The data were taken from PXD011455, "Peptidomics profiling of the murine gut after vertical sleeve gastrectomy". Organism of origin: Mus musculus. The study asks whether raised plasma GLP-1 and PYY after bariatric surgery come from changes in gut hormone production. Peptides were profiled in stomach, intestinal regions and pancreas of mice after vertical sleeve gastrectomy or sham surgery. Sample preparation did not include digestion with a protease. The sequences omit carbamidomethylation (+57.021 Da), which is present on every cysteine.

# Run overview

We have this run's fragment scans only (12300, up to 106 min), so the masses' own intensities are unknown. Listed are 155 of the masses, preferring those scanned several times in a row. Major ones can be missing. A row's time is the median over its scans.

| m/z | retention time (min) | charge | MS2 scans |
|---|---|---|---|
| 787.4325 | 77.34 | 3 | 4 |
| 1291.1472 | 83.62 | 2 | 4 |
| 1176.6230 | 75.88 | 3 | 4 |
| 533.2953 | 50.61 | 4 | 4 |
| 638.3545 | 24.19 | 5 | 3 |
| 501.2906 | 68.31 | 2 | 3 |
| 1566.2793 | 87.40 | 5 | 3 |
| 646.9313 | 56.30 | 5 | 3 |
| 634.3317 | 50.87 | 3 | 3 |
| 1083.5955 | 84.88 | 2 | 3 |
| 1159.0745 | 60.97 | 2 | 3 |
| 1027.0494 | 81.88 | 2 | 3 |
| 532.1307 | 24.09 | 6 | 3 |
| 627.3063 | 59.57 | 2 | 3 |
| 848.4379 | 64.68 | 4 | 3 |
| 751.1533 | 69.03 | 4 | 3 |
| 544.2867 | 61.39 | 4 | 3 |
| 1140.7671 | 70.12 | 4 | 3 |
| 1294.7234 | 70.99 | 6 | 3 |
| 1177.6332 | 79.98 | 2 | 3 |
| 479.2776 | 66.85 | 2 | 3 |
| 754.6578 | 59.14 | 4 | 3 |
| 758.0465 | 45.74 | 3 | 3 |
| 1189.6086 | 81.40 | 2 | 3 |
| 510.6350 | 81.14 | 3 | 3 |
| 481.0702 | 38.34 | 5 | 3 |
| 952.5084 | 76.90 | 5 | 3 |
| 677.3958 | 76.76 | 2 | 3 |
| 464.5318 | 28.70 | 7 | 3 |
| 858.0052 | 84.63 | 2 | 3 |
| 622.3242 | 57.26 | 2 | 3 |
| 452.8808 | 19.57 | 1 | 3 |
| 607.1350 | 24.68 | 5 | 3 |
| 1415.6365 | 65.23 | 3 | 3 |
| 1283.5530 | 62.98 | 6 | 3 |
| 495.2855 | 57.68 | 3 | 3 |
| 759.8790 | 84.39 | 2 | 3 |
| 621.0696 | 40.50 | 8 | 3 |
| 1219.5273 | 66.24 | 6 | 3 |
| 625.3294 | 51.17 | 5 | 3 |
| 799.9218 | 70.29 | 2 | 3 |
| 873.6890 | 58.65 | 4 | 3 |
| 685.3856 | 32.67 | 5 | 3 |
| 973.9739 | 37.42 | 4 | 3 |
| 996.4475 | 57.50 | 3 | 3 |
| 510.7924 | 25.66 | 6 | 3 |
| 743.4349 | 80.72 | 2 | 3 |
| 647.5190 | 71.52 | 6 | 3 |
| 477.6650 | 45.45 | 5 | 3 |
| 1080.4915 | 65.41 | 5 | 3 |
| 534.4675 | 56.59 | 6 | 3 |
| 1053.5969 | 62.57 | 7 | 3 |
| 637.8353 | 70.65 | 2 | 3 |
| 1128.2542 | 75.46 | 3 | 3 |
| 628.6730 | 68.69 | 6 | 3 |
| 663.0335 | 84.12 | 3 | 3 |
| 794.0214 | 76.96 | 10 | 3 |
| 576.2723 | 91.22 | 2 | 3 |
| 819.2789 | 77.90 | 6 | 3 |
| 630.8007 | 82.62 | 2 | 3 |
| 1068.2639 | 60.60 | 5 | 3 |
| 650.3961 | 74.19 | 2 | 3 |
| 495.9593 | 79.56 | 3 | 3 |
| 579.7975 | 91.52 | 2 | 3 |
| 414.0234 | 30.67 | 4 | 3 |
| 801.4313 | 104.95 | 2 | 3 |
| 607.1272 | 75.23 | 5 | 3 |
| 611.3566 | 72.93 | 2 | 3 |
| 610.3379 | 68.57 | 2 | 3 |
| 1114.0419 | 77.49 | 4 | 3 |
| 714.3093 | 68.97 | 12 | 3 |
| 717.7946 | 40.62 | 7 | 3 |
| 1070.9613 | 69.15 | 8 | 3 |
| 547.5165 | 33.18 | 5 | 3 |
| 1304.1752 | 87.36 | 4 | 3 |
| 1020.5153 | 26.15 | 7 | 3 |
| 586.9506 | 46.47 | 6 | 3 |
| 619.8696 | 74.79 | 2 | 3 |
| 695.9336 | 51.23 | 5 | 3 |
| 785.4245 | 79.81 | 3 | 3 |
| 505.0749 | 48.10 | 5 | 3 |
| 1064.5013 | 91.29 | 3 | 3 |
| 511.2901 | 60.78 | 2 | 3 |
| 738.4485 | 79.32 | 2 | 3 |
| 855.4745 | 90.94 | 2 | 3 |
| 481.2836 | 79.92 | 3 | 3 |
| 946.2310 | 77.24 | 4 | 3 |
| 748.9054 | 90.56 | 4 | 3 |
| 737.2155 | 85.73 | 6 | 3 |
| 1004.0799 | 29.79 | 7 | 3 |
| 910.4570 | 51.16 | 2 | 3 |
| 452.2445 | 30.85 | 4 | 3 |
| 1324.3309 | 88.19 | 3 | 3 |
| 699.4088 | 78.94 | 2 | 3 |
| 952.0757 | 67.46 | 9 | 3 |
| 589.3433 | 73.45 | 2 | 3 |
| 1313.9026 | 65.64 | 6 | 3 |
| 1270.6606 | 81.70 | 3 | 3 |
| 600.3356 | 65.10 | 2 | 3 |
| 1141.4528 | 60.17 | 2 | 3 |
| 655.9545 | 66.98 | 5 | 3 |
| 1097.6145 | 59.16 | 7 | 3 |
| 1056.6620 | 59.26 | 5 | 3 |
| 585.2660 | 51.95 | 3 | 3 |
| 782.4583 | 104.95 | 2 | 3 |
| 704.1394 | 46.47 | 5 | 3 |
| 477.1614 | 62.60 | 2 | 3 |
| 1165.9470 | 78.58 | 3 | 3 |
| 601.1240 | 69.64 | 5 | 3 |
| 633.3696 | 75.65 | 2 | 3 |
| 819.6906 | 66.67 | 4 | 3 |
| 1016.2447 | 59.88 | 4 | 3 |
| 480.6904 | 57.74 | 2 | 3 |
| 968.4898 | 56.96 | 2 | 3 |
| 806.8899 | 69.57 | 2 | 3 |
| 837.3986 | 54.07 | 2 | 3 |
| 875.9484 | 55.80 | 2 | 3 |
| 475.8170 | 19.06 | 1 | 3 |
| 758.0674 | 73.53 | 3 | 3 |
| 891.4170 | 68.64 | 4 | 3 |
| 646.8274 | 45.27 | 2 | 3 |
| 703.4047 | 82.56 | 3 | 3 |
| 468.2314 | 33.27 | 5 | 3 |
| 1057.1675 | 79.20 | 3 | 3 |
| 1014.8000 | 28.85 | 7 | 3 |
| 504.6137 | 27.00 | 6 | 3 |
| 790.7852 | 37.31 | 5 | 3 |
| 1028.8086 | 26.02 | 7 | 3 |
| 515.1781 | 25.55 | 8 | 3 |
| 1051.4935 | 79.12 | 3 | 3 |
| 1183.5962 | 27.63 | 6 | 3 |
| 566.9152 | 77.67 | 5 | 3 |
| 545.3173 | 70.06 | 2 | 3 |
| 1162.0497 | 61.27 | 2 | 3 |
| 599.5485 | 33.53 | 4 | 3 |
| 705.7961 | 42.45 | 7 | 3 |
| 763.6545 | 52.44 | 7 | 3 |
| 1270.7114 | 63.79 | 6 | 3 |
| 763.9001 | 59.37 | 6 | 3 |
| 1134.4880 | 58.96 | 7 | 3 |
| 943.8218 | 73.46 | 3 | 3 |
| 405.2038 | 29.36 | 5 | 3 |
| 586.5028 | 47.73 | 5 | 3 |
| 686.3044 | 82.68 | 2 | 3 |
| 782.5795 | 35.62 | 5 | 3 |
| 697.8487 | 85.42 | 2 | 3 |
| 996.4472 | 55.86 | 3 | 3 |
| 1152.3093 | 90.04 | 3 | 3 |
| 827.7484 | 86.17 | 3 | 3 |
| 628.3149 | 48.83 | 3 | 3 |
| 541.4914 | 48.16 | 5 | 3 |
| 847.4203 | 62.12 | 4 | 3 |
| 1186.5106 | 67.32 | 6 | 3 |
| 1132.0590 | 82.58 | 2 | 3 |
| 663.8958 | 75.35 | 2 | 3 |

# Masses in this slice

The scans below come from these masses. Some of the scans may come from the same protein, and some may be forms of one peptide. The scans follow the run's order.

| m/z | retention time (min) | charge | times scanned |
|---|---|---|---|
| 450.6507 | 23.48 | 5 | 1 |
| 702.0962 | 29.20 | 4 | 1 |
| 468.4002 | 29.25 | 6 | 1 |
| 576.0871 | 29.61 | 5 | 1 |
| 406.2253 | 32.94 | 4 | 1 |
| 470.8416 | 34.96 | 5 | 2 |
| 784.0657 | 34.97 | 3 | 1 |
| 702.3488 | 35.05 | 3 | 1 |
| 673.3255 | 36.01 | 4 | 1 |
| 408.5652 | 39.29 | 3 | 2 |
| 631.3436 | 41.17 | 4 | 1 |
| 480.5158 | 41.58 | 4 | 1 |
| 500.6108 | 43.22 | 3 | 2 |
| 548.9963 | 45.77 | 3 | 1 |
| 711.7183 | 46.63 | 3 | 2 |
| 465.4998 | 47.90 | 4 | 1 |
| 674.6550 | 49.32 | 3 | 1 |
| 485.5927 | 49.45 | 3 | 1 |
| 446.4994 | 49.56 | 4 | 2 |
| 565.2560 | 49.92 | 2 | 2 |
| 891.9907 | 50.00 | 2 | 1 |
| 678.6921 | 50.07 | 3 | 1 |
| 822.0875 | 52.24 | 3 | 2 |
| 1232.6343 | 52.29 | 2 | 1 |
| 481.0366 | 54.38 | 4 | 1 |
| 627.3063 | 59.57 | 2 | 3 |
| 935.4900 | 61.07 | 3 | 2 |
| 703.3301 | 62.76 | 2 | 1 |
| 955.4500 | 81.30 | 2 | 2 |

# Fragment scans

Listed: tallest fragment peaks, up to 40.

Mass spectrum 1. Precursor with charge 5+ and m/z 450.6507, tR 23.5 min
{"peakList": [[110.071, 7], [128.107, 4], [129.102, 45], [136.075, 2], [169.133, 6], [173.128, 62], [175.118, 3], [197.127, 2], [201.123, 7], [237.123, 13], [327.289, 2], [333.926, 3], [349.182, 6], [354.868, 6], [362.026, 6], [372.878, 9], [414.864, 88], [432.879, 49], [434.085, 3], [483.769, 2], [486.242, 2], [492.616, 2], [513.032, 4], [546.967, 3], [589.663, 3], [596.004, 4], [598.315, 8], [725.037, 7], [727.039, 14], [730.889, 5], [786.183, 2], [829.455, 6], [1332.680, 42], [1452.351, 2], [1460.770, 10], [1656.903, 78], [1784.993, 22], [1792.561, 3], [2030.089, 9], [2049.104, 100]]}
Matches:
1. SITYKPVKHGRPGIGATHSSR 90%
Source protein: Small ribosomal subunit protein uS19 (Rps15, P62843)
Fragment assignments:
* 110.071 = imm(H)
* 136.075 = imm(Y)
* 169.133 = internal PV-CO
* 173.128 = a_2+
* 175.118 = y_1+
* 197.127 = internal PV
* 201.123 = b_2+
* 349.182 = y_3+
* 486.242 = y_4+
* 598.315 = y_12++
* 730.889 = y_14++
* 1332.680 = y_13+
* 1460.770 = y_14+
* 1656.903 = y_16+
* 1784.993 = y_17+
* 2049.104 = y_19+

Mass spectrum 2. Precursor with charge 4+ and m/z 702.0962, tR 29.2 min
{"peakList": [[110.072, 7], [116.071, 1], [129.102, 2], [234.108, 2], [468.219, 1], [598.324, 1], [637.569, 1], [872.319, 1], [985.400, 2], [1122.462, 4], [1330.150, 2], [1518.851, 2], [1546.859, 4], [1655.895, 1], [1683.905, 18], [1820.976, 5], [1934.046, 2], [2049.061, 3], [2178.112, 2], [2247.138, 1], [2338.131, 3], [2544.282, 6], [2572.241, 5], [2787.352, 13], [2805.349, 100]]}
Matches:
1. YRSKTSNRPLMVIHHLDECPHSQ 90%
Source protein: Anterior gradient protein 2 homolog (Agr2, O88312)
Fragment assignments:
* 110.072 = imm(H)
* 234.108 = y_2+
* 468.219 = y_4+
* 872.319 = y_7+
* 985.400 = y_8+
* 1122.462 = y_9+
* 1330.150 = b_22++
* 1518.851 = a_13+
* 1546.859 = b_13+
* 1683.905 = b_14+
* 1820.976 = b_15+
* 1934.046 = b_16+
* 2049.061 = b_17+
* 2178.112 = b_18+
* 2338.131 = b_19+
* 2572.241 = b_21+
* 2805.349 = precursor+

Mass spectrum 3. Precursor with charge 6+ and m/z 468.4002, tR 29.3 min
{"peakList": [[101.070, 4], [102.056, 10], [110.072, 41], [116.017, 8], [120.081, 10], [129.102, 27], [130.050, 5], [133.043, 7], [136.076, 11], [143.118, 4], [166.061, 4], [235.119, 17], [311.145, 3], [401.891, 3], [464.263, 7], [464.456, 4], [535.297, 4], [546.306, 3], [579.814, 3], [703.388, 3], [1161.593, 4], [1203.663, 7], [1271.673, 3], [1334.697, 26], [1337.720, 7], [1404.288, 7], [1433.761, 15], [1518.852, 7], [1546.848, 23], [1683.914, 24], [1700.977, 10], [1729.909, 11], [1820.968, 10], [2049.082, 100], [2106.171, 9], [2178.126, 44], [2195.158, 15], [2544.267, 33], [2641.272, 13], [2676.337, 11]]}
The same neutral mass as scan 2, in a different charge state and at about the same time. The peaks in common include that scan's b_13+, b_14+, b_15+, b_17+ and b_18+.
Matches:
1. YRSKTSNRPLMVIHHLDECPHSQ 90%
Source protein: Anterior gradient protein 2 homolog (Agr2, O88312)
Fragment assignments:
* 101.070 = imm(Q)
* 102.056 = imm(E)
* 110.072 = imm(H)
* 130.050 = y_1-NH3+
* 133.043 = imm(C(cam))
* 136.076 = imm(Y)
* 235.119 = internal PH
* 401.891 = b_10+++
* 535.297 = b_4+
* 1203.663 = b_10+
* 1334.697 = b_11+
* 1433.761 = b_12+
* 1518.852 = a_13+
* 1546.848 = b_13+
* 1683.914 = b_14+
* 1820.968 = b_15+
* 2049.082 = b_17+
* 2178.126 = b_18+
* 2641.272 = b_22-H2O+

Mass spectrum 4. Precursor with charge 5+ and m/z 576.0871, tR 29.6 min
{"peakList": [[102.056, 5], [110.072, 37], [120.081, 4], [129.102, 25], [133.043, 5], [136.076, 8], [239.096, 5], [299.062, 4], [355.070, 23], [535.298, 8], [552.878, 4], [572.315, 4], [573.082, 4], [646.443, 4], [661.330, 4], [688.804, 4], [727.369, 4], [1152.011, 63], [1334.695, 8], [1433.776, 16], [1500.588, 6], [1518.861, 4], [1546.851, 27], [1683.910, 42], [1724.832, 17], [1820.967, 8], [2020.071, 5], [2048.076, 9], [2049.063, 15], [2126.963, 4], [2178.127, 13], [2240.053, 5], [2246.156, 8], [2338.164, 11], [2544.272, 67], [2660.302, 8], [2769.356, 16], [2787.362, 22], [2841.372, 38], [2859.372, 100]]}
Relative to scan 3, this peptide measures about 71.04 Da heavier. Recurring here: that scan's b_4+, b_11+, b_12+, b_13+, b_14+, b_15+, b_17+ and b_18+.
Matches:
1. YRSKTSNRPLMVIHHLDECPHSQA 90%
Source protein: Anterior gradient protein 2 homolog (Agr2, O88312)
Fragment assignments:
* 102.056 = imm(E)
* 110.072 = imm(H)
* 133.043 = imm(C(cam))
* 136.076 = imm(Y)
* 535.298 = b_4+
* 1334.695 = b_11+
* 1433.776 = b_12+
* 1518.861 = a_13+
* 1546.851 = b_13+
* 1683.910 = b_14+
* 1820.967 = b_15+
* 2049.063 = b_17+
* 2178.127 = b_18+
* 2338.164 = b_19+
* 2769.356 = b_23-H2O+
* 2787.362 = b_23+

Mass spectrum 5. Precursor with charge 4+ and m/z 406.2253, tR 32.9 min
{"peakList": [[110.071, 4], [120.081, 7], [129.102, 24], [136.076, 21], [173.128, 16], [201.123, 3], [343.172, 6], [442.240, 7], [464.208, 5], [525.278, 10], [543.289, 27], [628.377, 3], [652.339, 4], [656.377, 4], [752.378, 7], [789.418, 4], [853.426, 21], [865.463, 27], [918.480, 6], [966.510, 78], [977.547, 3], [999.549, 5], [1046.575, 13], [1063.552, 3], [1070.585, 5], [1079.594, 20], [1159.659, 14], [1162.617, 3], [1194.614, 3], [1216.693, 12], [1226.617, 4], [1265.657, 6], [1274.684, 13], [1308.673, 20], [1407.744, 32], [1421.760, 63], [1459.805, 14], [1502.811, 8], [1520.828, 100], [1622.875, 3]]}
Matches:
1. TVRADITGRYSNRL 99%
Source protein: Anterior gradient protein 2 homolog (Agr2, O88312) (or a close relative)
Fragment assignments:
* 136.076 = imm(Y)
* 173.128 = a_2+
* 201.123 = b_2+
* 343.172 = internal RAD
* 442.240 = internal VRAD
* 525.278 = b_5-H2O+
* 543.289 = b_5+
* 628.377 = a_6+
* 652.339 = y_5+
* 656.377 = b_6+
* 865.463 = y_7+
* 966.510 = y_8+
* 1079.594 = y_9+
* 1194.614 = y_10+
* 1265.657 = y_11+
* 1421.760 = y_12+
* 1502.811 = y_13-H2O+
* 1520.828 = y_13+

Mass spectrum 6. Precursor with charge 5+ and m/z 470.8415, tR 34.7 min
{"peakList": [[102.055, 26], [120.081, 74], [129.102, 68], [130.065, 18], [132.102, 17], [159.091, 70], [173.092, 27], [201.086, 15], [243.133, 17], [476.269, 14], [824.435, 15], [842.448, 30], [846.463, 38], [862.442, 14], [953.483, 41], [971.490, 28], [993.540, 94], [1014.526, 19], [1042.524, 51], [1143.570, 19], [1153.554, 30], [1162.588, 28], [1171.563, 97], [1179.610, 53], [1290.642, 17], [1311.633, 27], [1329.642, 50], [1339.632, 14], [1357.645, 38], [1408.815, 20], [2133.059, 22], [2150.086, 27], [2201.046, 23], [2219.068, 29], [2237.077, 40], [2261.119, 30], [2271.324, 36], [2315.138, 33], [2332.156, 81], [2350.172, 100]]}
Matches:
1. AEKNRKDAEEWFNQKSKEL 90%
Source protein: Keratin, type I cytoskeletal 10 (Krt10, P02535) (or a close relative), a common contaminant
Fragment assignments:
* 102.055 = imm(E)
* 120.081 = imm(F)
* 132.102 = y_1+
* 159.091 = imm(W)
* 173.092 = a_2+
* 201.086 = b_2+
* 243.133 = y_2-H2O+
* 476.269 = y_4+
* 824.435 = b_7-H2O+
* 842.448 = b_7+
* 846.463 = y_7+
* 993.540 = y_8+
* 1014.526 = a_9+
* 1042.524 = b_9+
* 1143.570 = a_10+
* 1153.554 = b_10-H2O+
* 1162.588 = y_9-NH3+
* 1171.563 = b_10+
* 1179.610 = y_9+
* 1290.642 = y_10-H2O+
* 1329.642 = a_11+
* 1339.632 = b_11-H2O+
* 1357.645 = b_11+
* 2133.059 = y_17-NH3+
* 2150.086 = y_17+
* 2201.046 = b_18-H2O+
* 2219.068 = b_18+
* 2261.119 = y_18-H2O+
* 2350.172 = precursor+

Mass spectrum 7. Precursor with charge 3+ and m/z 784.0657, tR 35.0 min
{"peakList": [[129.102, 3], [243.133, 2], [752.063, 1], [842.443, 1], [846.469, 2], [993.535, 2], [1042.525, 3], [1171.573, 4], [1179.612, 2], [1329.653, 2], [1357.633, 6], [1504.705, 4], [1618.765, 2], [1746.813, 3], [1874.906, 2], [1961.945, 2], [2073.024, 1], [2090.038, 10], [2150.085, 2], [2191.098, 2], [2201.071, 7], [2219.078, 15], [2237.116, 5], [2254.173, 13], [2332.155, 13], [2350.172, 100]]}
The same neutral mass as scan 6, in a different charge state and at about the same time. The peaks in common include that scan's b_9+, b_10+, b_11+, b_18+, y_7+, y_8+, y_9+ and y_17+.
Matches:
1. AEKNRKDAEEWFNQKSKEL 99%
Source protein: Keratin, type I cytoskeletal 10 (Krt10, P02535) (or a close relative), a common contaminant
Fragment assignments:
* 243.133 = y_2-H2O+
* 842.443 = b_7+
* 846.469 = y_7+
* 993.535 = y_8+
* 1042.525 = b_9+
* 1171.573 = b_10+
* 1179.612 = y_9+
* 1329.653 = a_11+
* 1357.633 = b_11+
* 1504.705 = b_12+
* 1618.765 = b_13+
* 1746.813 = b_14+
* 1874.906 = b_15+
* 1961.945 = b_16+
* 2073.024 = b_17-NH3+
* 2090.038 = b_17+
* 2150.085 = y_17+
* 2201.071 = b_18-H2O+
* 2219.078 = b_18+
* 2350.172 = precursor+

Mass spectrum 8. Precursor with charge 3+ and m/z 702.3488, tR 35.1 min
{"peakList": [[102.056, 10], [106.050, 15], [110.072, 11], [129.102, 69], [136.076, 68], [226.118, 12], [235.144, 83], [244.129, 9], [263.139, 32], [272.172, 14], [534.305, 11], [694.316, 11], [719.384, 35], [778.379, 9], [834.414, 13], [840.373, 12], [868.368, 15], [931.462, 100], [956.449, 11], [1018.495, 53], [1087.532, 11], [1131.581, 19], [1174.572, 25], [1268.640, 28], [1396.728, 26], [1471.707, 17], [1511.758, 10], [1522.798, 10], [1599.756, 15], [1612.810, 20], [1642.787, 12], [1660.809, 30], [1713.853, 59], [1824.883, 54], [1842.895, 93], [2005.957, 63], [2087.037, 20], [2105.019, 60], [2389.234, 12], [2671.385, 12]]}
Matches:
1. VYETTDKHLSPDGQYVPR 99%
Source protein: Anterior gradient protein 2 homolog (Agr2, O88312)
Fragment assignments:
* 102.056 = imm(E)
* 110.072 = imm(H)
* 136.076 = imm(Y)
* 235.144 = a_2+
* 244.129 = internal DK
* 263.139 = b_2+
* 272.172 = y_2+
* 534.305 = y_4+
* 719.384 = y_6+
* 834.414 = y_7+
* 931.462 = y_8+
* 956.449 = b_8-H2O+
* 1018.495 = y_9+
* 1087.532 = b_9+
* 1131.581 = y_10+
* 1174.572 = b_10+
* 1268.640 = y_11+
* 1396.728 = y_12+
* 1511.758 = y_13+
* 1612.810 = y_14+
* 1713.853 = y_15+
* 1824.883 = y_16-H2O+
* 1842.895 = y_16+
* 2005.957 = y_17+
* 2105.019 = precursor+

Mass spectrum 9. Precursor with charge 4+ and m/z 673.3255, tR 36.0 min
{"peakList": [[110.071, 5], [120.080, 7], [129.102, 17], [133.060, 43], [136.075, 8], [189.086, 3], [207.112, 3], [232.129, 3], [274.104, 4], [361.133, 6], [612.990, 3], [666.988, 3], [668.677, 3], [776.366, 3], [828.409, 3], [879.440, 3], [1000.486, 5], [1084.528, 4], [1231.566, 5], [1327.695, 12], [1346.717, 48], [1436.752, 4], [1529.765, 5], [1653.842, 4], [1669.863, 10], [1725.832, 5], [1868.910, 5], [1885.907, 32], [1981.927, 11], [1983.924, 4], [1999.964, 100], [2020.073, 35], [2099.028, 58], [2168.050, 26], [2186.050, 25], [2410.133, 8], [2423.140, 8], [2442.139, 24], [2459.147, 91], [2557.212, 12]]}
Matches:
1. AYLKKNHEEEMRDLQNVSTGDVN 90%
Source protein: Keratin, type I cytoskeletal 10 (Krt10, P02535) (or a close relative), a common contaminant
Fragment assignments:
* 110.071 = imm(H)
* 133.060 = y_1+
* 136.075 = imm(Y)
* 189.086 = internal ST
* 207.112 = a_2+
* 232.129 = y_2+
* 274.104 = internal TGD
* 361.133 = internal STGD
* 879.440 = b_14++
* 1000.486 = b_16++
* 1084.528 = b_18-H2O++
* 1529.765 = b_12+
* 1868.910 = b_15-NH3+
* 1885.907 = b_15+
* 1981.927 = b_16-H2O+
* 1999.964 = b_16+
* 2099.028 = b_17+
* 2168.050 = b_18-H2O+
* 2186.050 = b_18+
* 2442.139 = b_21-NH3+
* 2459.147 = b_21+

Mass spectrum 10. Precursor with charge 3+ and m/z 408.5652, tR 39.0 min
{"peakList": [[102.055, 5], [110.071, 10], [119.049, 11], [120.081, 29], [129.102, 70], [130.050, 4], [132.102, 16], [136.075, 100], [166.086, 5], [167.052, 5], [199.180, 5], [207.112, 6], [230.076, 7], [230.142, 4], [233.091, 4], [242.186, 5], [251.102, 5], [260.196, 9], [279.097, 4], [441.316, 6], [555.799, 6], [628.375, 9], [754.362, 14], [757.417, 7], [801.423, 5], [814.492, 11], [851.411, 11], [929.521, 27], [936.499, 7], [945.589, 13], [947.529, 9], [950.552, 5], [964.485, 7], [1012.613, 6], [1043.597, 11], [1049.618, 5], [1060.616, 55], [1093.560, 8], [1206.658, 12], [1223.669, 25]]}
Matches:
1. YDNMKKALKL 85%
Source protein: Anterior gradient protein 2 homolog (Agr2, O88312)
Fragment assignments:
* 132.102 = y_1+
* 136.075 = imm(Y)
* 230.076 = internal DN
* 242.186 = y_2-H2O+
* 251.102 = a_2+
* 260.196 = y_2+
* 279.097 = b_2+
* 441.316 = internal KKAL
* 851.411 = b_7+
* 936.499 = a_8+
* 945.589 = y_8+
* 964.485 = b_8+
* 1043.597 = y_9-NH3+
* 1060.616 = y_9+

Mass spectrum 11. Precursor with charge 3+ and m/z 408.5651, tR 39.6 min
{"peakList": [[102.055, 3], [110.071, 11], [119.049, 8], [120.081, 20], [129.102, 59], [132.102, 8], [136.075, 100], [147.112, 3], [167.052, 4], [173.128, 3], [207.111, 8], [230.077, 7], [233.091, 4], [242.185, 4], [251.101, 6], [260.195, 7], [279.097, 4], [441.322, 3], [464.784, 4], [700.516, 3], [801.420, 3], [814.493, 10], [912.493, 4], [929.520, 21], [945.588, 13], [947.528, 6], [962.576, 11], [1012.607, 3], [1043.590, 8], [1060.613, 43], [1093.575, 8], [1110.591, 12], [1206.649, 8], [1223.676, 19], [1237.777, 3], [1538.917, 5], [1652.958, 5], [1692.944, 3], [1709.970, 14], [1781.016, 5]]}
The same precursor as scan 10. Shared peaks include scan 10's b_2+, y_1+, y_2+, y_8+ and y_9+.
Matches:
1. YDNMKKALKL 90%
Source protein: Anterior gradient protein 2 homolog (Agr2, O88312)
Fragment assignments:
* 132.102 = y_1+
* 136.075 = imm(Y)
* 230.077 = internal DN
* 242.185 = y_2-H2O+
* 251.101 = a_2+
* 260.195 = y_2+
* 279.097 = b_2+
* 464.784 = y_8-NH3++
* 945.588 = y_8+
* 1043.590 = y_9-NH3+
* 1060.613 = y_9+
* 1223.676 = precursor+

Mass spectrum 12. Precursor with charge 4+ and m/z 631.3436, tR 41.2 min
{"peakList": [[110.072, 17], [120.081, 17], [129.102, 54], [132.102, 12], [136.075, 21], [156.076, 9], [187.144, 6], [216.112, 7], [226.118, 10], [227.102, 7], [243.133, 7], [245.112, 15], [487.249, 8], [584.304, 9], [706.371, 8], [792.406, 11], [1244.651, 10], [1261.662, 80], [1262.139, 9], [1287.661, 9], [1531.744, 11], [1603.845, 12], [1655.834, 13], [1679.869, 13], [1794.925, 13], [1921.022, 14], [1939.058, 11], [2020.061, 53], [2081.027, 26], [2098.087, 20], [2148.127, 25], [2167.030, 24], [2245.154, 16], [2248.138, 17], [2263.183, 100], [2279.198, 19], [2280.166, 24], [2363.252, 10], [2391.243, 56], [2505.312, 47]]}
Matches:
1. KDPKDSRPKLPQTLSRGWGDQL 60%
Source protein: Anterior gradient protein 2 homolog (Agr2, O88312), if the peptide is right
Fragment assignments:
* 132.102 = y_1+
* 226.118 = b_2-H2O+
* 227.102 = b_2-NH3+
* 243.133 = y_2-NH3+
* 584.304 = b_5+
* 1921.022 = y_17-H2O+
* 1939.058 = y_17+
* 2148.127 = b_19+
* 2245.154 = b_20-H2O+
* 2263.183 = b_20+
* 2279.198 = y_20+
* 2363.252 = a_21+
* 2391.243 = b_21+

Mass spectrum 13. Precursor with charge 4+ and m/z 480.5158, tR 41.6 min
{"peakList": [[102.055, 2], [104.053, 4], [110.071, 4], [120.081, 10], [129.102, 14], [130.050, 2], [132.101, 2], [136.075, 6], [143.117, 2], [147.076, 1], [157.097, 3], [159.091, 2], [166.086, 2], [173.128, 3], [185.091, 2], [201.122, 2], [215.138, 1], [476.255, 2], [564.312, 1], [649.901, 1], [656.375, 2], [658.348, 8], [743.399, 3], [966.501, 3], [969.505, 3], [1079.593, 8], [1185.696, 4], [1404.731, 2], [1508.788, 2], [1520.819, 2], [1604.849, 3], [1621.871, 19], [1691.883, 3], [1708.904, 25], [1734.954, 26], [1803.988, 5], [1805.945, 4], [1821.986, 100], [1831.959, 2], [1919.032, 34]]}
Against scan 5, the neutral mass is about 297.16 Da heavier. Shared peaks include scan 5's y_8+, y_9+ and y_13+.
Matches:
1. PSLTVRADITGRYSNRL 90%
Source protein: Anterior gradient protein 2 homolog (Agr2, O88312) (or a close relative)
Fragment assignments:
* 132.101 = y_1+
* 136.075 = imm(Y)
* 157.097 = a_2+
* 173.128 = internal SL-CO
* 185.091 = b_2+
* 201.122 = internal SL
* 215.138 = internal LT
* 476.255 = precursor-NH3++++
* 966.501 = y_8+
* 1079.593 = y_9+
* 1404.731 = y_12-NH3+
* 1520.819 = y_13+
* 1604.849 = y_14-NH3+
* 1621.871 = y_14+
* 1734.954 = y_15+
* 1803.988 = y_16-H2O+
* 1821.986 = y_16+
* 1919.032 = precursor+

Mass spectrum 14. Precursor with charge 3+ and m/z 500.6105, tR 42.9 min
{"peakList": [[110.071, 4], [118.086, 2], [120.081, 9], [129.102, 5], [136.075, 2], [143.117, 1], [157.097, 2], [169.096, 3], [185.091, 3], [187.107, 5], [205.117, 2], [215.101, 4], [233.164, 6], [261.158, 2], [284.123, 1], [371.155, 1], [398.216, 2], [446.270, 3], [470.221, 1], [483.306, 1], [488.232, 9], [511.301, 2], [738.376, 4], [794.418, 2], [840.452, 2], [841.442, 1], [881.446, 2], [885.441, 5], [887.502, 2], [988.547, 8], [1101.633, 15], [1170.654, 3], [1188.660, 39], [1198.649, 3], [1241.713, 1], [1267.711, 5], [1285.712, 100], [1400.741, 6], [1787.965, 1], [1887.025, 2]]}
Matches:
1. VDPSLTVRADITGR 99%
Source protein: Anterior gradient protein 2 homolog (Agr2, O88312) (or a close relative)
Fragment assignments:
* 157.097 = internal PS-CO
* 185.091 = internal PS
* 187.107 = a_2+
* 215.101 = b_2+
* 446.270 = y_4+
* 887.502 = y_8+
* 988.547 = y_9+
* 1101.633 = y_10+
* 1170.654 = y_11-H2O+
* 1188.660 = y_11+
* 1267.711 = y_12-H2O+
* 1285.712 = y_12+
* 1400.741 = y_13+

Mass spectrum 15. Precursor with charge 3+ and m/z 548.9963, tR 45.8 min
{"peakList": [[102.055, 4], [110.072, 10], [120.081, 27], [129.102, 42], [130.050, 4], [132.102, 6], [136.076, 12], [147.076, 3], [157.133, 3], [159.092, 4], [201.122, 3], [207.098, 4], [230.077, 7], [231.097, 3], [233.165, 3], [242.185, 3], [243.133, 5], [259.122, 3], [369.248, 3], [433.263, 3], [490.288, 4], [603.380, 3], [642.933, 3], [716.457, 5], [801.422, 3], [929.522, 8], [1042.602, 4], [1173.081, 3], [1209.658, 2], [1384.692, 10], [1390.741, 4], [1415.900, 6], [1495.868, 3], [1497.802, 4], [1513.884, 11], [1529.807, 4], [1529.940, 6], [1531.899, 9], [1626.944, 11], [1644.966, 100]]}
Matches:
1. DNMKKALKLLKTEL 99%
Source protein: Anterior gradient protein 2 homolog (Agr2, O88312)
Fragment assignments:
* 102.055 = imm(E)
* 132.102 = y_1+
* 230.077 = b_2+
* 243.133 = y_2-H2O+
* 490.288 = y_4+
* 603.380 = y_5+
* 642.933 = y_11++
* 716.457 = y_6+
* 801.422 = b_7+
* 929.522 = b_8+
* 1042.602 = b_9+
* 1415.900 = y_12+
* 1495.868 = b_13-H2O+
* 1513.884 = b_13+
* 1529.940 = y_13+
* 1644.966 = precursor+

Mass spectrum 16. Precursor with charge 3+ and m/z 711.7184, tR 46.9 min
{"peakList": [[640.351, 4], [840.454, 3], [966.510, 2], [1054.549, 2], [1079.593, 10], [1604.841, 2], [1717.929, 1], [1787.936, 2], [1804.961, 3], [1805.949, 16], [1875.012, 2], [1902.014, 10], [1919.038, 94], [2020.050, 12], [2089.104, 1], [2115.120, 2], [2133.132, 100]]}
Compared with scan 5, the neutral mass is about 511.26 Da heavier. Shared peaks include scan 5's y_8+ and y_9+. Moved by the same mass: that scan's b_5+ to 1054.549 (b_10+ here).
Matches:
1. VDPSLTVRADITGRYSNRL 60%
Source protein: Anterior gradient protein 2 homolog (Agr2, O88312) (or a close relative), if the peptide is right
Fragment assignments:
* 640.351 = y_17+++
* 966.510 = y_8+
* 1054.549 = b_10+
* 1079.593 = y_9+
* 1604.841 = y_14-NH3+
* 1717.929 = y_15-NH3+
* 1804.961 = y_16-NH3+
* 1902.014 = y_17-NH3+
* 1919.038 = y_17+
* 2133.132 = precursor+

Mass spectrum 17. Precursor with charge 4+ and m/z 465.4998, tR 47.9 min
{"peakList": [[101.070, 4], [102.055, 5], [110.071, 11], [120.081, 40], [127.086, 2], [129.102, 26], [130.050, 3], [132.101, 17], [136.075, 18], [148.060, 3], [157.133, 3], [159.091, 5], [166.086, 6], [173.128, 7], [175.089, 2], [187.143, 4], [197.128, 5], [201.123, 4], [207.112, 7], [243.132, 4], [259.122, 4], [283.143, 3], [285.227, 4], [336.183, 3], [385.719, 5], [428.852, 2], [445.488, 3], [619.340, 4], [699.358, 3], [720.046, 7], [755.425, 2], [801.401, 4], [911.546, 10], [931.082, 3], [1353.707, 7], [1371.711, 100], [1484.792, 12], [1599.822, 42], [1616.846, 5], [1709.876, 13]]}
Matches:
1. TFRKFTYRGVDLDQL 90%
Source protein: Small ribosomal subunit protein uS19 (Rps15, P62843)
Fragment assignments:
* 101.070 = imm(Q)
* 120.081 = imm(F)
* 132.101 = y_1+
* 136.075 = imm(Y)
* 243.132 = y_2-NH3+
* 1353.707 = b_11-H2O+
* 1371.711 = b_11+
* 1484.792 = b_12+
* 1599.822 = b_13+
* 1709.876 = b_14-H2O+

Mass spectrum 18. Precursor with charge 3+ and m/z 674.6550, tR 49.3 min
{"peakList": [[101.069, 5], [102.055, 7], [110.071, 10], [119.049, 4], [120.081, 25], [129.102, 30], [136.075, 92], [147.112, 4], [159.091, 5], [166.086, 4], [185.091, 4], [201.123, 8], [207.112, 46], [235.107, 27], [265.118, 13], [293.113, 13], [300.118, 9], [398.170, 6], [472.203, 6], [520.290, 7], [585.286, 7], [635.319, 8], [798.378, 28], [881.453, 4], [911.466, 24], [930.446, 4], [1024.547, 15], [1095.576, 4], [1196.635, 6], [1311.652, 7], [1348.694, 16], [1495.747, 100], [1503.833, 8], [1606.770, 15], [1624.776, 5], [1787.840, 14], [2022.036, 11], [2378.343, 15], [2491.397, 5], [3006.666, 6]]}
Matches:
1. YAYEPSDTALLYDNMKK 99%
Source protein: Anterior gradient protein 2 homolog (Agr2, O88312)
Fragment assignments:
* 102.055 = imm(E)
* 129.102 = y_1-H2O+
* 136.075 = imm(Y)
* 147.112 = y_1+
* 185.091 = internal PS
* 207.112 = a_2+
* 235.107 = b_2+
* 265.118 = internal YE-CO
* 293.113 = internal YE
* 300.118 = internal PSD
* 398.170 = b_3+
* 472.203 = internal PSDTA
* 520.290 = y_4+
* 585.286 = internal PSDTAL
* 635.319 = y_5+
* 798.378 = y_6+
* 911.466 = y_7+
* 1024.547 = y_8+
* 1095.576 = y_9+
* 1196.635 = y_10+
* 1311.652 = y_11+
* 1495.747 = y_13+
* 1606.770 = y_14-H2O+
* 1624.776 = y_14+
* 1787.840 = y_15+

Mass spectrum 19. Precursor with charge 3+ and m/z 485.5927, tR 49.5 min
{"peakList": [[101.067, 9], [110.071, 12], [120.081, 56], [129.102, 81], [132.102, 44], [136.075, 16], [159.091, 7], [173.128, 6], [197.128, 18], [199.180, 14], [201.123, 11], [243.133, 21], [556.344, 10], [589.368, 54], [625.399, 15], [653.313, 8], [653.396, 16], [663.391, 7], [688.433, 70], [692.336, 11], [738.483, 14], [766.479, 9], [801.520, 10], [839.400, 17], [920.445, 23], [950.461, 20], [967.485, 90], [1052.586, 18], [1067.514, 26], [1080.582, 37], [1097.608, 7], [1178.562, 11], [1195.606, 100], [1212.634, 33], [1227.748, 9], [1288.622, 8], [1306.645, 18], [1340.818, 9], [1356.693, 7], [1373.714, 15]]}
Against scan 17, this peptide measures about 404.21 Da lighter. The peaks in common include that scan's y_1+. Moved by the same mass: scan 17's b_11+ to 967.485 (b_8+ here), b_12+ to 1080.582 (b_9+ here), b_13+ to 1195.606 (b_10+ here).
Matches:
1. KFTYRGVDLDQL 90%
Source protein: Small ribosomal subunit protein uS19 (Rps15, P62843)
Fragment assignments:
* 120.081 = imm(F)
* 132.102 = y_1+
* 136.075 = imm(Y)
* 243.133 = y_2-NH3+
* 950.461 = b_8-NH3+
* 967.485 = b_8+
* 1052.586 = a_9+
* 1080.582 = b_9+
* 1178.562 = b_10-NH3+
* 1195.606 = b_10+
* 1306.645 = b_11-NH3+

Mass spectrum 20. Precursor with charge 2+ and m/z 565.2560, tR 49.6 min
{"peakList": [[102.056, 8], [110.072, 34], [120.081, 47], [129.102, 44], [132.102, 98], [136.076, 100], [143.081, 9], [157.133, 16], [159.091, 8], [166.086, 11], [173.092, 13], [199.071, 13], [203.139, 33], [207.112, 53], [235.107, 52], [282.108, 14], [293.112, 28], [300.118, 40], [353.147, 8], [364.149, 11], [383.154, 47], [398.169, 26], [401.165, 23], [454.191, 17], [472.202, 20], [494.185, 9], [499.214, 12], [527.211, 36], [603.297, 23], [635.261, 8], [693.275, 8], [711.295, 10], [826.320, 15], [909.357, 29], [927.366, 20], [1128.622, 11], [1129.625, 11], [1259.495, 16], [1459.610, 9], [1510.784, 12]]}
Compared with scan 18, the neutral mass is about 892.45 Da lighter. The peaks in common include scan 18's b_2+ and b_3+. Moved by the same mass: that scan's y_8+ to 132.102 (y_1+ here), y_13+ to 603.297 (y_6+ here).
Matches:
1. YAYEPSDTAL 98%
Source protein: Anterior gradient protein 2 homolog (Agr2, O88312)
Fragment assignments:
* 102.056 = imm(E)
* 132.102 = y_1+
* 136.076 = imm(Y)
* 173.092 = internal TA
* 203.139 = y_2+
* 207.112 = a_2+
* 235.107 = b_2+
* 282.108 = internal PSD-H2O
* 293.112 = internal YE
* 300.118 = internal PSD
* 364.149 = internal AYE
* 398.169 = b_3+
* 401.165 = internal PSDT
* 472.202 = internal PSDTA
* 499.214 = a_4+
* 527.211 = b_4+
* 603.297 = y_6+
* 711.295 = b_6+
* 826.320 = b_7+
* 909.357 = b_8-H2O+
* 927.366 = b_8+

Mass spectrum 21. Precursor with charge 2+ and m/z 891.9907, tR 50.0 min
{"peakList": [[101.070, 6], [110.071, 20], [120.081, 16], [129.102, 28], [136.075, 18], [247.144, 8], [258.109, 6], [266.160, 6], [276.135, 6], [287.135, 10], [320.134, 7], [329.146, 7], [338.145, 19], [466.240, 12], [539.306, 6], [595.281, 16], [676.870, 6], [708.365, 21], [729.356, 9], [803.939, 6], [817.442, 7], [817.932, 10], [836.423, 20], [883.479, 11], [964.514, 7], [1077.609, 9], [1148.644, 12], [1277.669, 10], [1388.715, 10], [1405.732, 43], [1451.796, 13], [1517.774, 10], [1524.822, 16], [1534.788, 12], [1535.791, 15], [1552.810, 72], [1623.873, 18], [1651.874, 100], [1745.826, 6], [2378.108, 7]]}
Matches:
1. AEHKEIQKLAEQFVL 99%
Source protein: Anterior gradient protein 2 homolog (Agr2, O88312)
Fragment assignments:
* 101.070 = imm(Q)
* 110.071 = imm(H)
* 120.081 = imm(F)
* 247.144 = internal FV
* 258.109 = internal EQ
* 266.160 = internal HK
* 276.135 = internal QF
* 320.134 = b_3-H2O+
* 329.146 = internal AEQ
* 338.145 = b_3+
* 466.240 = b_4+
* 539.306 = b_9++
* 595.281 = b_5+
* 708.365 = b_6+
* 817.442 = b_14-H2O++
* 817.932 = b_14-NH3++
* 836.423 = b_7+
* 883.479 = precursor-NH3++
* 964.514 = b_8+
* 1077.609 = b_9+
* 1148.644 = b_10+
* 1277.669 = b_11+
* 1388.715 = b_12-NH3+
* 1405.732 = b_12+
* 1534.788 = b_13-H2O+
* 1535.791 = b_13-NH3+
* 1552.810 = b_13+
* 1623.873 = a_14+
* 1651.874 = b_14+

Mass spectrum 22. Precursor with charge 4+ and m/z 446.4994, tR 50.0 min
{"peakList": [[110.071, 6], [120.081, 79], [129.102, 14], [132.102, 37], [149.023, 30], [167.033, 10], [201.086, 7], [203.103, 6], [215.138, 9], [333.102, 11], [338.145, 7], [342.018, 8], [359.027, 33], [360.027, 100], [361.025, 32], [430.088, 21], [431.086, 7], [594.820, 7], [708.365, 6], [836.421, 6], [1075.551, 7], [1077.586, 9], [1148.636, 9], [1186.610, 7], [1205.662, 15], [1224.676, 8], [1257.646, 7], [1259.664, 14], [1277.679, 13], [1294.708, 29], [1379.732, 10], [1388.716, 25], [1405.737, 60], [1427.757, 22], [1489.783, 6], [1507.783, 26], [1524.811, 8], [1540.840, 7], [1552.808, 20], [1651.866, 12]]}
Same neutral mass as scan 21, in a different charge state and at about the same time. Shared peaks include scan 21's b_3+, b_6+, b_7+, b_10+, b_11+, b_12+, b_13+ and b_14+.
Matches:
1. AEHKEIQKLAEQFVL 99%
Source protein: Anterior gradient protein 2 homolog (Agr2, O88312)
Fragment assignments:
* 110.071 = imm(H)
* 120.081 = imm(F)
* 132.102 = y_1+
* 201.086 = b_2+
* 338.145 = b_3+
* 708.365 = b_6+
* 836.421 = b_7+
* 1148.636 = b_10+
* 1259.664 = b_11-H2O+
* 1277.679 = b_11+
* 1388.716 = b_12-NH3+
* 1405.737 = b_12+
* 1524.811 = a_13+
* 1552.808 = b_13+
* 1651.866 = b_14+

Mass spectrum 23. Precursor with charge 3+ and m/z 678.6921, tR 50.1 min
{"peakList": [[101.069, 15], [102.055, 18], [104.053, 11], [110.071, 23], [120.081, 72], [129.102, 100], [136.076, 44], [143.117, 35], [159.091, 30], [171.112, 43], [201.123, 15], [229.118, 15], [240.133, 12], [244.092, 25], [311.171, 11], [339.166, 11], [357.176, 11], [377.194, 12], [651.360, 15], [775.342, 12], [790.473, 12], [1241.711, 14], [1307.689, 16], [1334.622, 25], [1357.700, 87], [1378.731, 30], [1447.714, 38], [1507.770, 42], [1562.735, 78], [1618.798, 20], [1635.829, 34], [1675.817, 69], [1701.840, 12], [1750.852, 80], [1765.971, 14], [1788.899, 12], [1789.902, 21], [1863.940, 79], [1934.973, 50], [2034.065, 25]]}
Matches:
1. VALDQEAYTRIQAGEEKL 90%
Source protein: Long-chain fatty acid transport protein 4 (Slc27a4, Q91VE0)
Fragment assignments:
* 102.055 = imm(E)
* 136.076 = imm(Y)
* 143.117 = a_2+
* 171.112 = b_2+
* 357.176 = internal LDQ
* 1307.689 = y_11+
* 1378.731 = y_12+
* 1507.770 = y_13+
* 1618.798 = y_14-NH3+
* 1635.829 = y_14+
* 1750.852 = y_15+
* 1863.940 = y_16+
* 1934.973 = y_17+

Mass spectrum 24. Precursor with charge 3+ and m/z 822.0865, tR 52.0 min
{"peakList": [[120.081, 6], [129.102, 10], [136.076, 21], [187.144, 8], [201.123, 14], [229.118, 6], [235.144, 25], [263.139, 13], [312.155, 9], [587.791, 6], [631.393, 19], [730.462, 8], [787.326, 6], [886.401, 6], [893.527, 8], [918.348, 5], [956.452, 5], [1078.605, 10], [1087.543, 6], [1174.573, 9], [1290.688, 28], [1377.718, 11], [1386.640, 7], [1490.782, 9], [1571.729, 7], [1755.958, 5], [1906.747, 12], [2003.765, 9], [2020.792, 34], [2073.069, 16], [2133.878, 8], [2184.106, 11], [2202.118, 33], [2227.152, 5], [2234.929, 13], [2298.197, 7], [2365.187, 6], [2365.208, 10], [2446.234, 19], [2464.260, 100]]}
Compared with scan 8, the neutral mass is about 359.21 Da heavier. The peaks in common include scan 8's b_2+, b_9+ and b_10+. Shifted by that mass: that scan's y_2+ to 631.393 (y_5+ here), y_4+ to 893.527 (y_7+ here), y_6+ to 1078.605 (y_9+ here), y_8+ to 1290.688 (y_11+ here), y_9+ to 1377.718 (y_12+ here).
Matches:
1. VYETTDKHLSPDGQYVPRIVF 99%
Source protein: Anterior gradient protein 2 homolog (Agr2, O88312)
Fragment assignments:
* 120.081 = imm(F)
* 136.076 = imm(Y)
* 201.123 = internal LS
* 235.144 = a_2+
* 263.139 = b_2+
* 587.791 = b_10++
* 631.393 = y_5+
* 730.462 = y_6+
* 893.527 = y_7+
* 956.452 = b_8-H2O+
* 1078.605 = y_9+
* 1087.543 = b_9+
* 1174.573 = b_10+
* 1290.688 = y_11+
* 1377.718 = y_12+
* 1386.640 = b_12+
* 1571.729 = b_14+
* 1755.958 = y_15+
* 2073.069 = y_18+
* 2184.106 = y_19-H2O+
* 2202.118 = y_19+
* 2365.187 = y_20+
* 2464.260 = precursor+

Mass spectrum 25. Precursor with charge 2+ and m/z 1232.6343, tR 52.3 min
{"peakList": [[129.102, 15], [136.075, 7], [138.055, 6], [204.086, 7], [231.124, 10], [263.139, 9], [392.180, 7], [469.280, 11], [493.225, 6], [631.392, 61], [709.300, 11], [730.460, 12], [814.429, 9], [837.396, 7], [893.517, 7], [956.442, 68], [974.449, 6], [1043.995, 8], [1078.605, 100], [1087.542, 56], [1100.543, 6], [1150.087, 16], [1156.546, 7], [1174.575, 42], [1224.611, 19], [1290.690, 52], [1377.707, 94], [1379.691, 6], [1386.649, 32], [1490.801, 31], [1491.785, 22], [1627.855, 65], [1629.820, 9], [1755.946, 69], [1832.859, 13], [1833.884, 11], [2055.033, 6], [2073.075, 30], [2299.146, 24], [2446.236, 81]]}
The same neutral mass as scan 24, in a different charge state and at about the same time. Recurring here: that scan's y_5+, y_6+, y_7+, y_9+, y_11+, y_12+, y_15+ and y_18+.
Matches:
1. VYETTDKHLSPDGQYVPRIVF 99%
Source protein: Anterior gradient protein 2 homolog (Agr2, O88312)
Fragment assignments:
* 136.075 = imm(Y)
* 263.139 = b_2+
* 392.180 = b_3+
* 493.225 = b_4+
* 631.392 = y_5+
* 709.300 = b_6+
* 730.460 = y_6+
* 814.429 = y_14++
* 837.396 = b_7+
* 893.517 = y_7+
* 956.442 = b_8-H2O+
* 974.449 = b_8+
* 1043.995 = b_18++
* 1078.605 = y_9+
* 1087.542 = b_9+
* 1100.543 = b_19++
* 1150.087 = b_20++
* 1156.546 = b_10-H2O+
* 1174.575 = b_10+
* 1290.690 = y_11+
* 1377.707 = y_12+
* 1386.649 = b_12+
* 1490.801 = y_13+
* 1627.855 = y_14+
* 1755.946 = y_15+
* 1833.884 = b_16+
* 2055.033 = y_18-H2O+
* 2073.075 = y_18+
* 2299.146 = b_20+

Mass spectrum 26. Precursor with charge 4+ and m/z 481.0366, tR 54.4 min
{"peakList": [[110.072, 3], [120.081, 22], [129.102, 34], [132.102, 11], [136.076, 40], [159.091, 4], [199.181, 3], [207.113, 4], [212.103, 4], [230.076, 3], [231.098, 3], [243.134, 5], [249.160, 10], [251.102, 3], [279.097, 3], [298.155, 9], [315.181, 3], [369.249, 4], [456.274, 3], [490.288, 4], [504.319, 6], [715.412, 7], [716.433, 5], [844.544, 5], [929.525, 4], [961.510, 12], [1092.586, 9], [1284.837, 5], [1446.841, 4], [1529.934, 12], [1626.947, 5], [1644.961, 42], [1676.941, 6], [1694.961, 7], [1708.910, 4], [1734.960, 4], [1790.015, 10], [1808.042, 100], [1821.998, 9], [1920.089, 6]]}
Against scan 15, the neutral mass is about 276.15 Da heavier. The peaks in common include that scan's y_1+, y_4+ and y_13+. Shifted by that mass: scan 15's b_13+ to 1790.015 (b_15+ here).
Matches:
1. LYDNMKKALKLLKTEL 90%
Source protein: Anterior gradient protein 2 homolog (Agr2, O88312)
Fragment assignments:
* 132.102 = y_1+
* 136.076 = imm(Y)
* 230.076 = internal DN
* 231.098 = internal TE
* 243.134 = y_2-H2O+
* 249.160 = a_2+
* 251.102 = internal YD-CO
* 279.097 = internal YD
* 490.288 = y_4+
* 716.433 = b_12++
* 844.544 = y_7+
* 1284.837 = y_11+
* 1529.934 = y_13+
* 1626.947 = y_14-H2O+
* 1644.961 = y_14+
* 1790.015 = b_15+
* 1808.042 = y_15+

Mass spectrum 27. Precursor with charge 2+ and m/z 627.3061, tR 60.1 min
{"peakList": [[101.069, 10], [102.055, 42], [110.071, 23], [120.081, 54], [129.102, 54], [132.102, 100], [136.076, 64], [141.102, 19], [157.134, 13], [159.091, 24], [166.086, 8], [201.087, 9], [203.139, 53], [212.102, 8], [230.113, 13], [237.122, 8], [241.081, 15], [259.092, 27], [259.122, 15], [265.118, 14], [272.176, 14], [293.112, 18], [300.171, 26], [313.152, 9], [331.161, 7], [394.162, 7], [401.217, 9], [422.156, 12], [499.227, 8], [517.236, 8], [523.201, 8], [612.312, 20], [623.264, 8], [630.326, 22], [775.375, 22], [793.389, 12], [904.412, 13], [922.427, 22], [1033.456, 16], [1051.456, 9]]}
Matches:
1. IWTQTYEEAL 99%
Source protein: Anterior gradient protein 2 homolog (Agr2, O88312)
Fragment assignments:
* 101.069 = imm(Q)
* 102.055 = imm(E)
* 132.102 = y_1+
* 136.076 = imm(Y)
* 159.091 = imm(W)
* 201.087 = internal EA
* 203.139 = y_2+
* 212.102 = internal TQ-H2O
* 230.113 = internal TQ
* 237.122 = internal TY-CO
* 241.081 = internal EE-H2O
* 259.092 = internal EE
* 265.118 = internal TY
* 272.176 = a_2+
* 293.112 = internal YE
* 300.171 = b_2+
* 313.152 = internal TQT-H2O
* 331.161 = internal TQT
* 394.162 = internal TYE
* 401.217 = b_3+
* 422.156 = internal YEE
* 523.201 = internal TYEE
* 612.312 = b_5-H2O+
* 630.326 = b_5+
* 775.375 = b_6-H2O+
* 793.389 = b_6+
* 904.412 = b_7-H2O+
* 922.427 = b_7+
* 1033.456 = b_8-H2O+

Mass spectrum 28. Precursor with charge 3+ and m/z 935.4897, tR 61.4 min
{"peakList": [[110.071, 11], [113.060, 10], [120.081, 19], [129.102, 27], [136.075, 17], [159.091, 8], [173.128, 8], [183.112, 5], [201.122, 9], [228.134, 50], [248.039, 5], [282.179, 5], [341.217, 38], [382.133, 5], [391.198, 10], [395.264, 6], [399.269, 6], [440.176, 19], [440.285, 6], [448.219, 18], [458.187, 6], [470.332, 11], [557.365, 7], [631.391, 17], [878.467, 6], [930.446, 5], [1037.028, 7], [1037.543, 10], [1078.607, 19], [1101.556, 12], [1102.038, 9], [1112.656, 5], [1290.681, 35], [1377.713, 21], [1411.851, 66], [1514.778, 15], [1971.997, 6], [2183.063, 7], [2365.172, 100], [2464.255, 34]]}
Compared with scan 25, the neutral mass is about 340.19 Da heavier. Shared peaks include scan 25's y_5+, y_9+, y_11+ and y_12+. Shifted by that mass: scan 25's b_10+ to 1514.778 (b_13+ here).
Matches:
1. LNLVYETTDKHLSPDGQYVPRIVF 90%
Source protein: Anterior gradient protein 2 homolog (Agr2, O88312)
Fragment assignments:
* 110.071 = imm(H)
* 120.081 = imm(F)
* 136.075 = imm(Y)
* 173.128 = internal LS-CO
* 183.112 = internal LS-H2O
* 201.122 = internal LS
* 228.134 = b_2+
* 341.217 = b_3+
* 391.198 = internal QYV
* 440.285 = b_4+
* 448.219 = internal GQYV
* 631.391 = y_5+
* 1037.028 = y_18++
* 1078.607 = y_9+
* 1101.556 = y_19++
* 1290.681 = y_11+
* 1377.713 = y_12+
* 1514.778 = b_13+
* 2365.172 = y_20+
* 2464.255 = y_21+

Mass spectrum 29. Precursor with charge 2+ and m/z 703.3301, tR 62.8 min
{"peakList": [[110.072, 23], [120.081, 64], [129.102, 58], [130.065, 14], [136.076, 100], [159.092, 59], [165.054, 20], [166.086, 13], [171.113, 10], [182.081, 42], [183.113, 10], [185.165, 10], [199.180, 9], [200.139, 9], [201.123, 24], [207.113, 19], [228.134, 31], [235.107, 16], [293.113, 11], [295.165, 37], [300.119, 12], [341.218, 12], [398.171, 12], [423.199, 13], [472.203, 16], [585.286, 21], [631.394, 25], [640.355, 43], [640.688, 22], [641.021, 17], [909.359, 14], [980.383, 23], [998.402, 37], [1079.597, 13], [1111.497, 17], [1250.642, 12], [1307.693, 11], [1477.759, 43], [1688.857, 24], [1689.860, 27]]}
Compared with scan 18, the neutral mass is about 616.30 Da lighter. Recurring here: that scan's b_2+ and b_3+. Shifted by that mass: scan 18's y_6+ to 182.081 (y_1+ here), y_7+ to 295.165 (y_2+ here).
Matches:
1. YAYEPSDTALLY 90%
Source protein: Anterior gradient protein 2 homolog (Agr2, O88312)
Fragment assignments:
* 136.076 = imm(Y)
* 182.081 = y_1+
* 207.113 = a_2+
* 235.107 = b_2+
* 295.165 = y_2+
* 300.119 = internal PSD
* 398.171 = b_3+
* 472.203 = internal PSDTA
* 585.286 = internal PSDTAL
* 909.359 = b_8-H2O+
* 998.402 = b_9+
* 1111.497 = b_10+

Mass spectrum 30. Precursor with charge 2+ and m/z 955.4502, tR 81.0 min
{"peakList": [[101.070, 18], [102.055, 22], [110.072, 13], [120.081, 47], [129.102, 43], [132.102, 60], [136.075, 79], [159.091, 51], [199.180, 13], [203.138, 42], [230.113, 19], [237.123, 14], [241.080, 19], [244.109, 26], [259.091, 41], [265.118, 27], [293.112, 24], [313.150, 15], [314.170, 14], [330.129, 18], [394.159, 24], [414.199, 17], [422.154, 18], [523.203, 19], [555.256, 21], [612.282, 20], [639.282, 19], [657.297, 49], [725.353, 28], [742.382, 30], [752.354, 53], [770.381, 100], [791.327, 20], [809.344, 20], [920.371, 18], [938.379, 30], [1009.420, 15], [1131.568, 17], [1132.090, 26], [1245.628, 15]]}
Matches:
1. GWGDQLIWTQTYEEAL 90%
Source protein: Anterior gradient protein 2 homolog (Agr2, O88312)
Fragment assignments:
* 101.070 = imm(Q)
* 102.055 = imm(E)
* 132.102 = y_1+
* 136.075 = imm(Y)
* 159.091 = imm(W)
* 203.138 = y_2+
* 244.109 = b_2+
* 314.170 = y_3-H2O+
* 330.129 = internal EEA
* 394.159 = internal TYE
* 414.199 = internal GDQL
* 422.154 = internal YEE
* 523.203 = internal TYEE
* 639.282 = b_6-H2O+
* 657.297 = b_6+
* 742.382 = a_7+
* 770.381 = b_7+

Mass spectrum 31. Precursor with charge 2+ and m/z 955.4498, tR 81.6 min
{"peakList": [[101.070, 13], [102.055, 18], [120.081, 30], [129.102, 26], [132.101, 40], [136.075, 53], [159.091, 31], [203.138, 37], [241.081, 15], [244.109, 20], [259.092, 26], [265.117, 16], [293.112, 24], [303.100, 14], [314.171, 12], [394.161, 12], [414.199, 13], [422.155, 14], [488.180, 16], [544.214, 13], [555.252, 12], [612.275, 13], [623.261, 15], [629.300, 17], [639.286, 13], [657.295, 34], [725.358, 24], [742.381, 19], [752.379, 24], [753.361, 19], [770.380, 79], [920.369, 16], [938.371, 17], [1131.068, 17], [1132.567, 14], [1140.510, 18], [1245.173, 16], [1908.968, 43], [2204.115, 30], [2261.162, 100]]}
Same precursor as scan 30. Shared peaks include scan 30's b_2+, b_6+, b_7+, y_1+ and y_2+.
Matches:
1. GWGDQLIWTQTYEEAL 90%
Source protein: Anterior gradient protein 2 homolog (Agr2, O88312)
Fragment assignments:
* 101.070 = imm(Q)
* 102.055 = imm(E)
* 132.101 = y_1+
* 136.075 = imm(Y)
* 159.091 = imm(W)
* 203.138 = y_2+
* 241.081 = internal EE-H2O
* 244.109 = b_2+
* 259.092 = internal EE
* 265.117 = internal TY
* 293.112 = internal YE
* 314.171 = y_3-H2O+
* 394.161 = internal TYE
* 414.199 = internal GDQL
* 422.155 = internal YEE
* 544.214 = b_5+
* 629.300 = a_6+
* 639.286 = b_6-H2O+
* 657.295 = b_6+
* 742.381 = a_7+
* 752.379 = b_7-H2O+
* 753.361 = b_7-NH3+
* 770.380 = b_7+
* 1140.510 = y_9+

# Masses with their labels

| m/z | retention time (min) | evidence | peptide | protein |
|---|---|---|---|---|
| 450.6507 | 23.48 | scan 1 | SITYKPVKHGRPGIGATHSSR | Rps15 |
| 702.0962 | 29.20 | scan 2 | YRSKTSNRPLMVIHHLDECPHSQ | Agr2 |
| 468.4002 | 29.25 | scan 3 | YRSKTSNRPLMVIHHLDECPHSQ | Agr2 |
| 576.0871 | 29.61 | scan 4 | YRSKTSNRPLMVIHHLDECPHSQA | Agr2 |
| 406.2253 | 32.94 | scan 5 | TVRADITGRYSNRL | Agr2 (or a close relative) |
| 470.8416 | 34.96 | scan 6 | AEKNRKDAEEWFNQKSKEL | Krt10 (or a close relative), a contaminant |
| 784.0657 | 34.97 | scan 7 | AEKNRKDAEEWFNQKSKEL | Krt10 (or a close relative), a contaminant |
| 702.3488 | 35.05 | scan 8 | VYETTDKHLSPDGQYVPR | Agr2 |
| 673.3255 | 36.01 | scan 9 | AYLKKNHEEEMRDLQNVSTGDVN | Krt10 (or a close relative), a contaminant |
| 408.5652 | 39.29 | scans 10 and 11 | YDNMKKALKL | Agr2 |
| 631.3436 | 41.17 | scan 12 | KDPKDSRPKLPQTLSRGWGDQL (uncertain) | Agr2, if the peptide is right |
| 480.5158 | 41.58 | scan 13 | PSLTVRADITGRYSNRL | Agr2 (or a close relative) |
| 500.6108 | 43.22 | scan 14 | VDPSLTVRADITGR | Agr2 (or a close relative) |
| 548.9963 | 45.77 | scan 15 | DNMKKALKLLKTEL | Agr2 |
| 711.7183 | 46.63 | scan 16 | VDPSLTVRADITGRYSNRL (uncertain) | Agr2 (or a close relative), if the peptide is right |
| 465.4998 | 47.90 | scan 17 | TFRKFTYRGVDLDQL | Rps15 |
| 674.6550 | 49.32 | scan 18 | YAYEPSDTALLYDNMKK | Agr2 |
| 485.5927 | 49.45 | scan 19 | KFTYRGVDLDQL | Rps15 |
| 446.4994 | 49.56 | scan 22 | AEHKEIQKLAEQFVL | Agr2 |
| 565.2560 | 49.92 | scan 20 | YAYEPSDTAL | Agr2 |
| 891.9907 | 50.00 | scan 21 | AEHKEIQKLAEQFVL | Agr2 |
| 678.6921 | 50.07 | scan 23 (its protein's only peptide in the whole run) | VALDQEAYTRIQAGEEKL | Slc27a4 (rests on one peptide) |
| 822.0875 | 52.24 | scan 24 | VYETTDKHLSPDGQYVPRIVF | Agr2 |
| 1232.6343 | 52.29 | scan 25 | VYETTDKHLSPDGQYVPRIVF | Agr2 |
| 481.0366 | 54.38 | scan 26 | LYDNMKKALKLLKTEL | Agr2 |
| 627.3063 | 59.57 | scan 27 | IWTQTYEEAL | Agr2 |
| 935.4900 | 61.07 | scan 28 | LNLVYETTDKHLSPDGQYVPRIVF | Agr2 |
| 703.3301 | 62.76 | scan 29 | YAYEPSDTALLY | Agr2 |
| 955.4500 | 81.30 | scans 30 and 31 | GWGDQLIWTQTYEEAL | Agr2 |

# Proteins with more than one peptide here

- Scans 1, 17 and 19: 3 peptides of Small ribosomal subunit protein uS19 (Rps15, P62843). These scans cover residues 11-25 and 120-140 of its 145 residues.
- Scans 2, 3, 4, 5, 8, 10, 11, 13, 14, 15, 18, 20, 21, 22, 24, 25, 26, 27, 28, 29, 30 and 31: 17 peptides of Anterior gradient protein 2 homolog (Agr2, O88312). These scans cover residues 47-86 and 92-175 of its 175 residues. 3 of the peptides could also come from a close relative. Scans 12 and 16 may belong here too.
- Scans 6, 7 and 9: 2 peptides of Keratin, type I cytoskeletal 10 (Krt10, P02535), a common contaminant. These scans cover residues 279-301 and 327-345 of its 570 residues.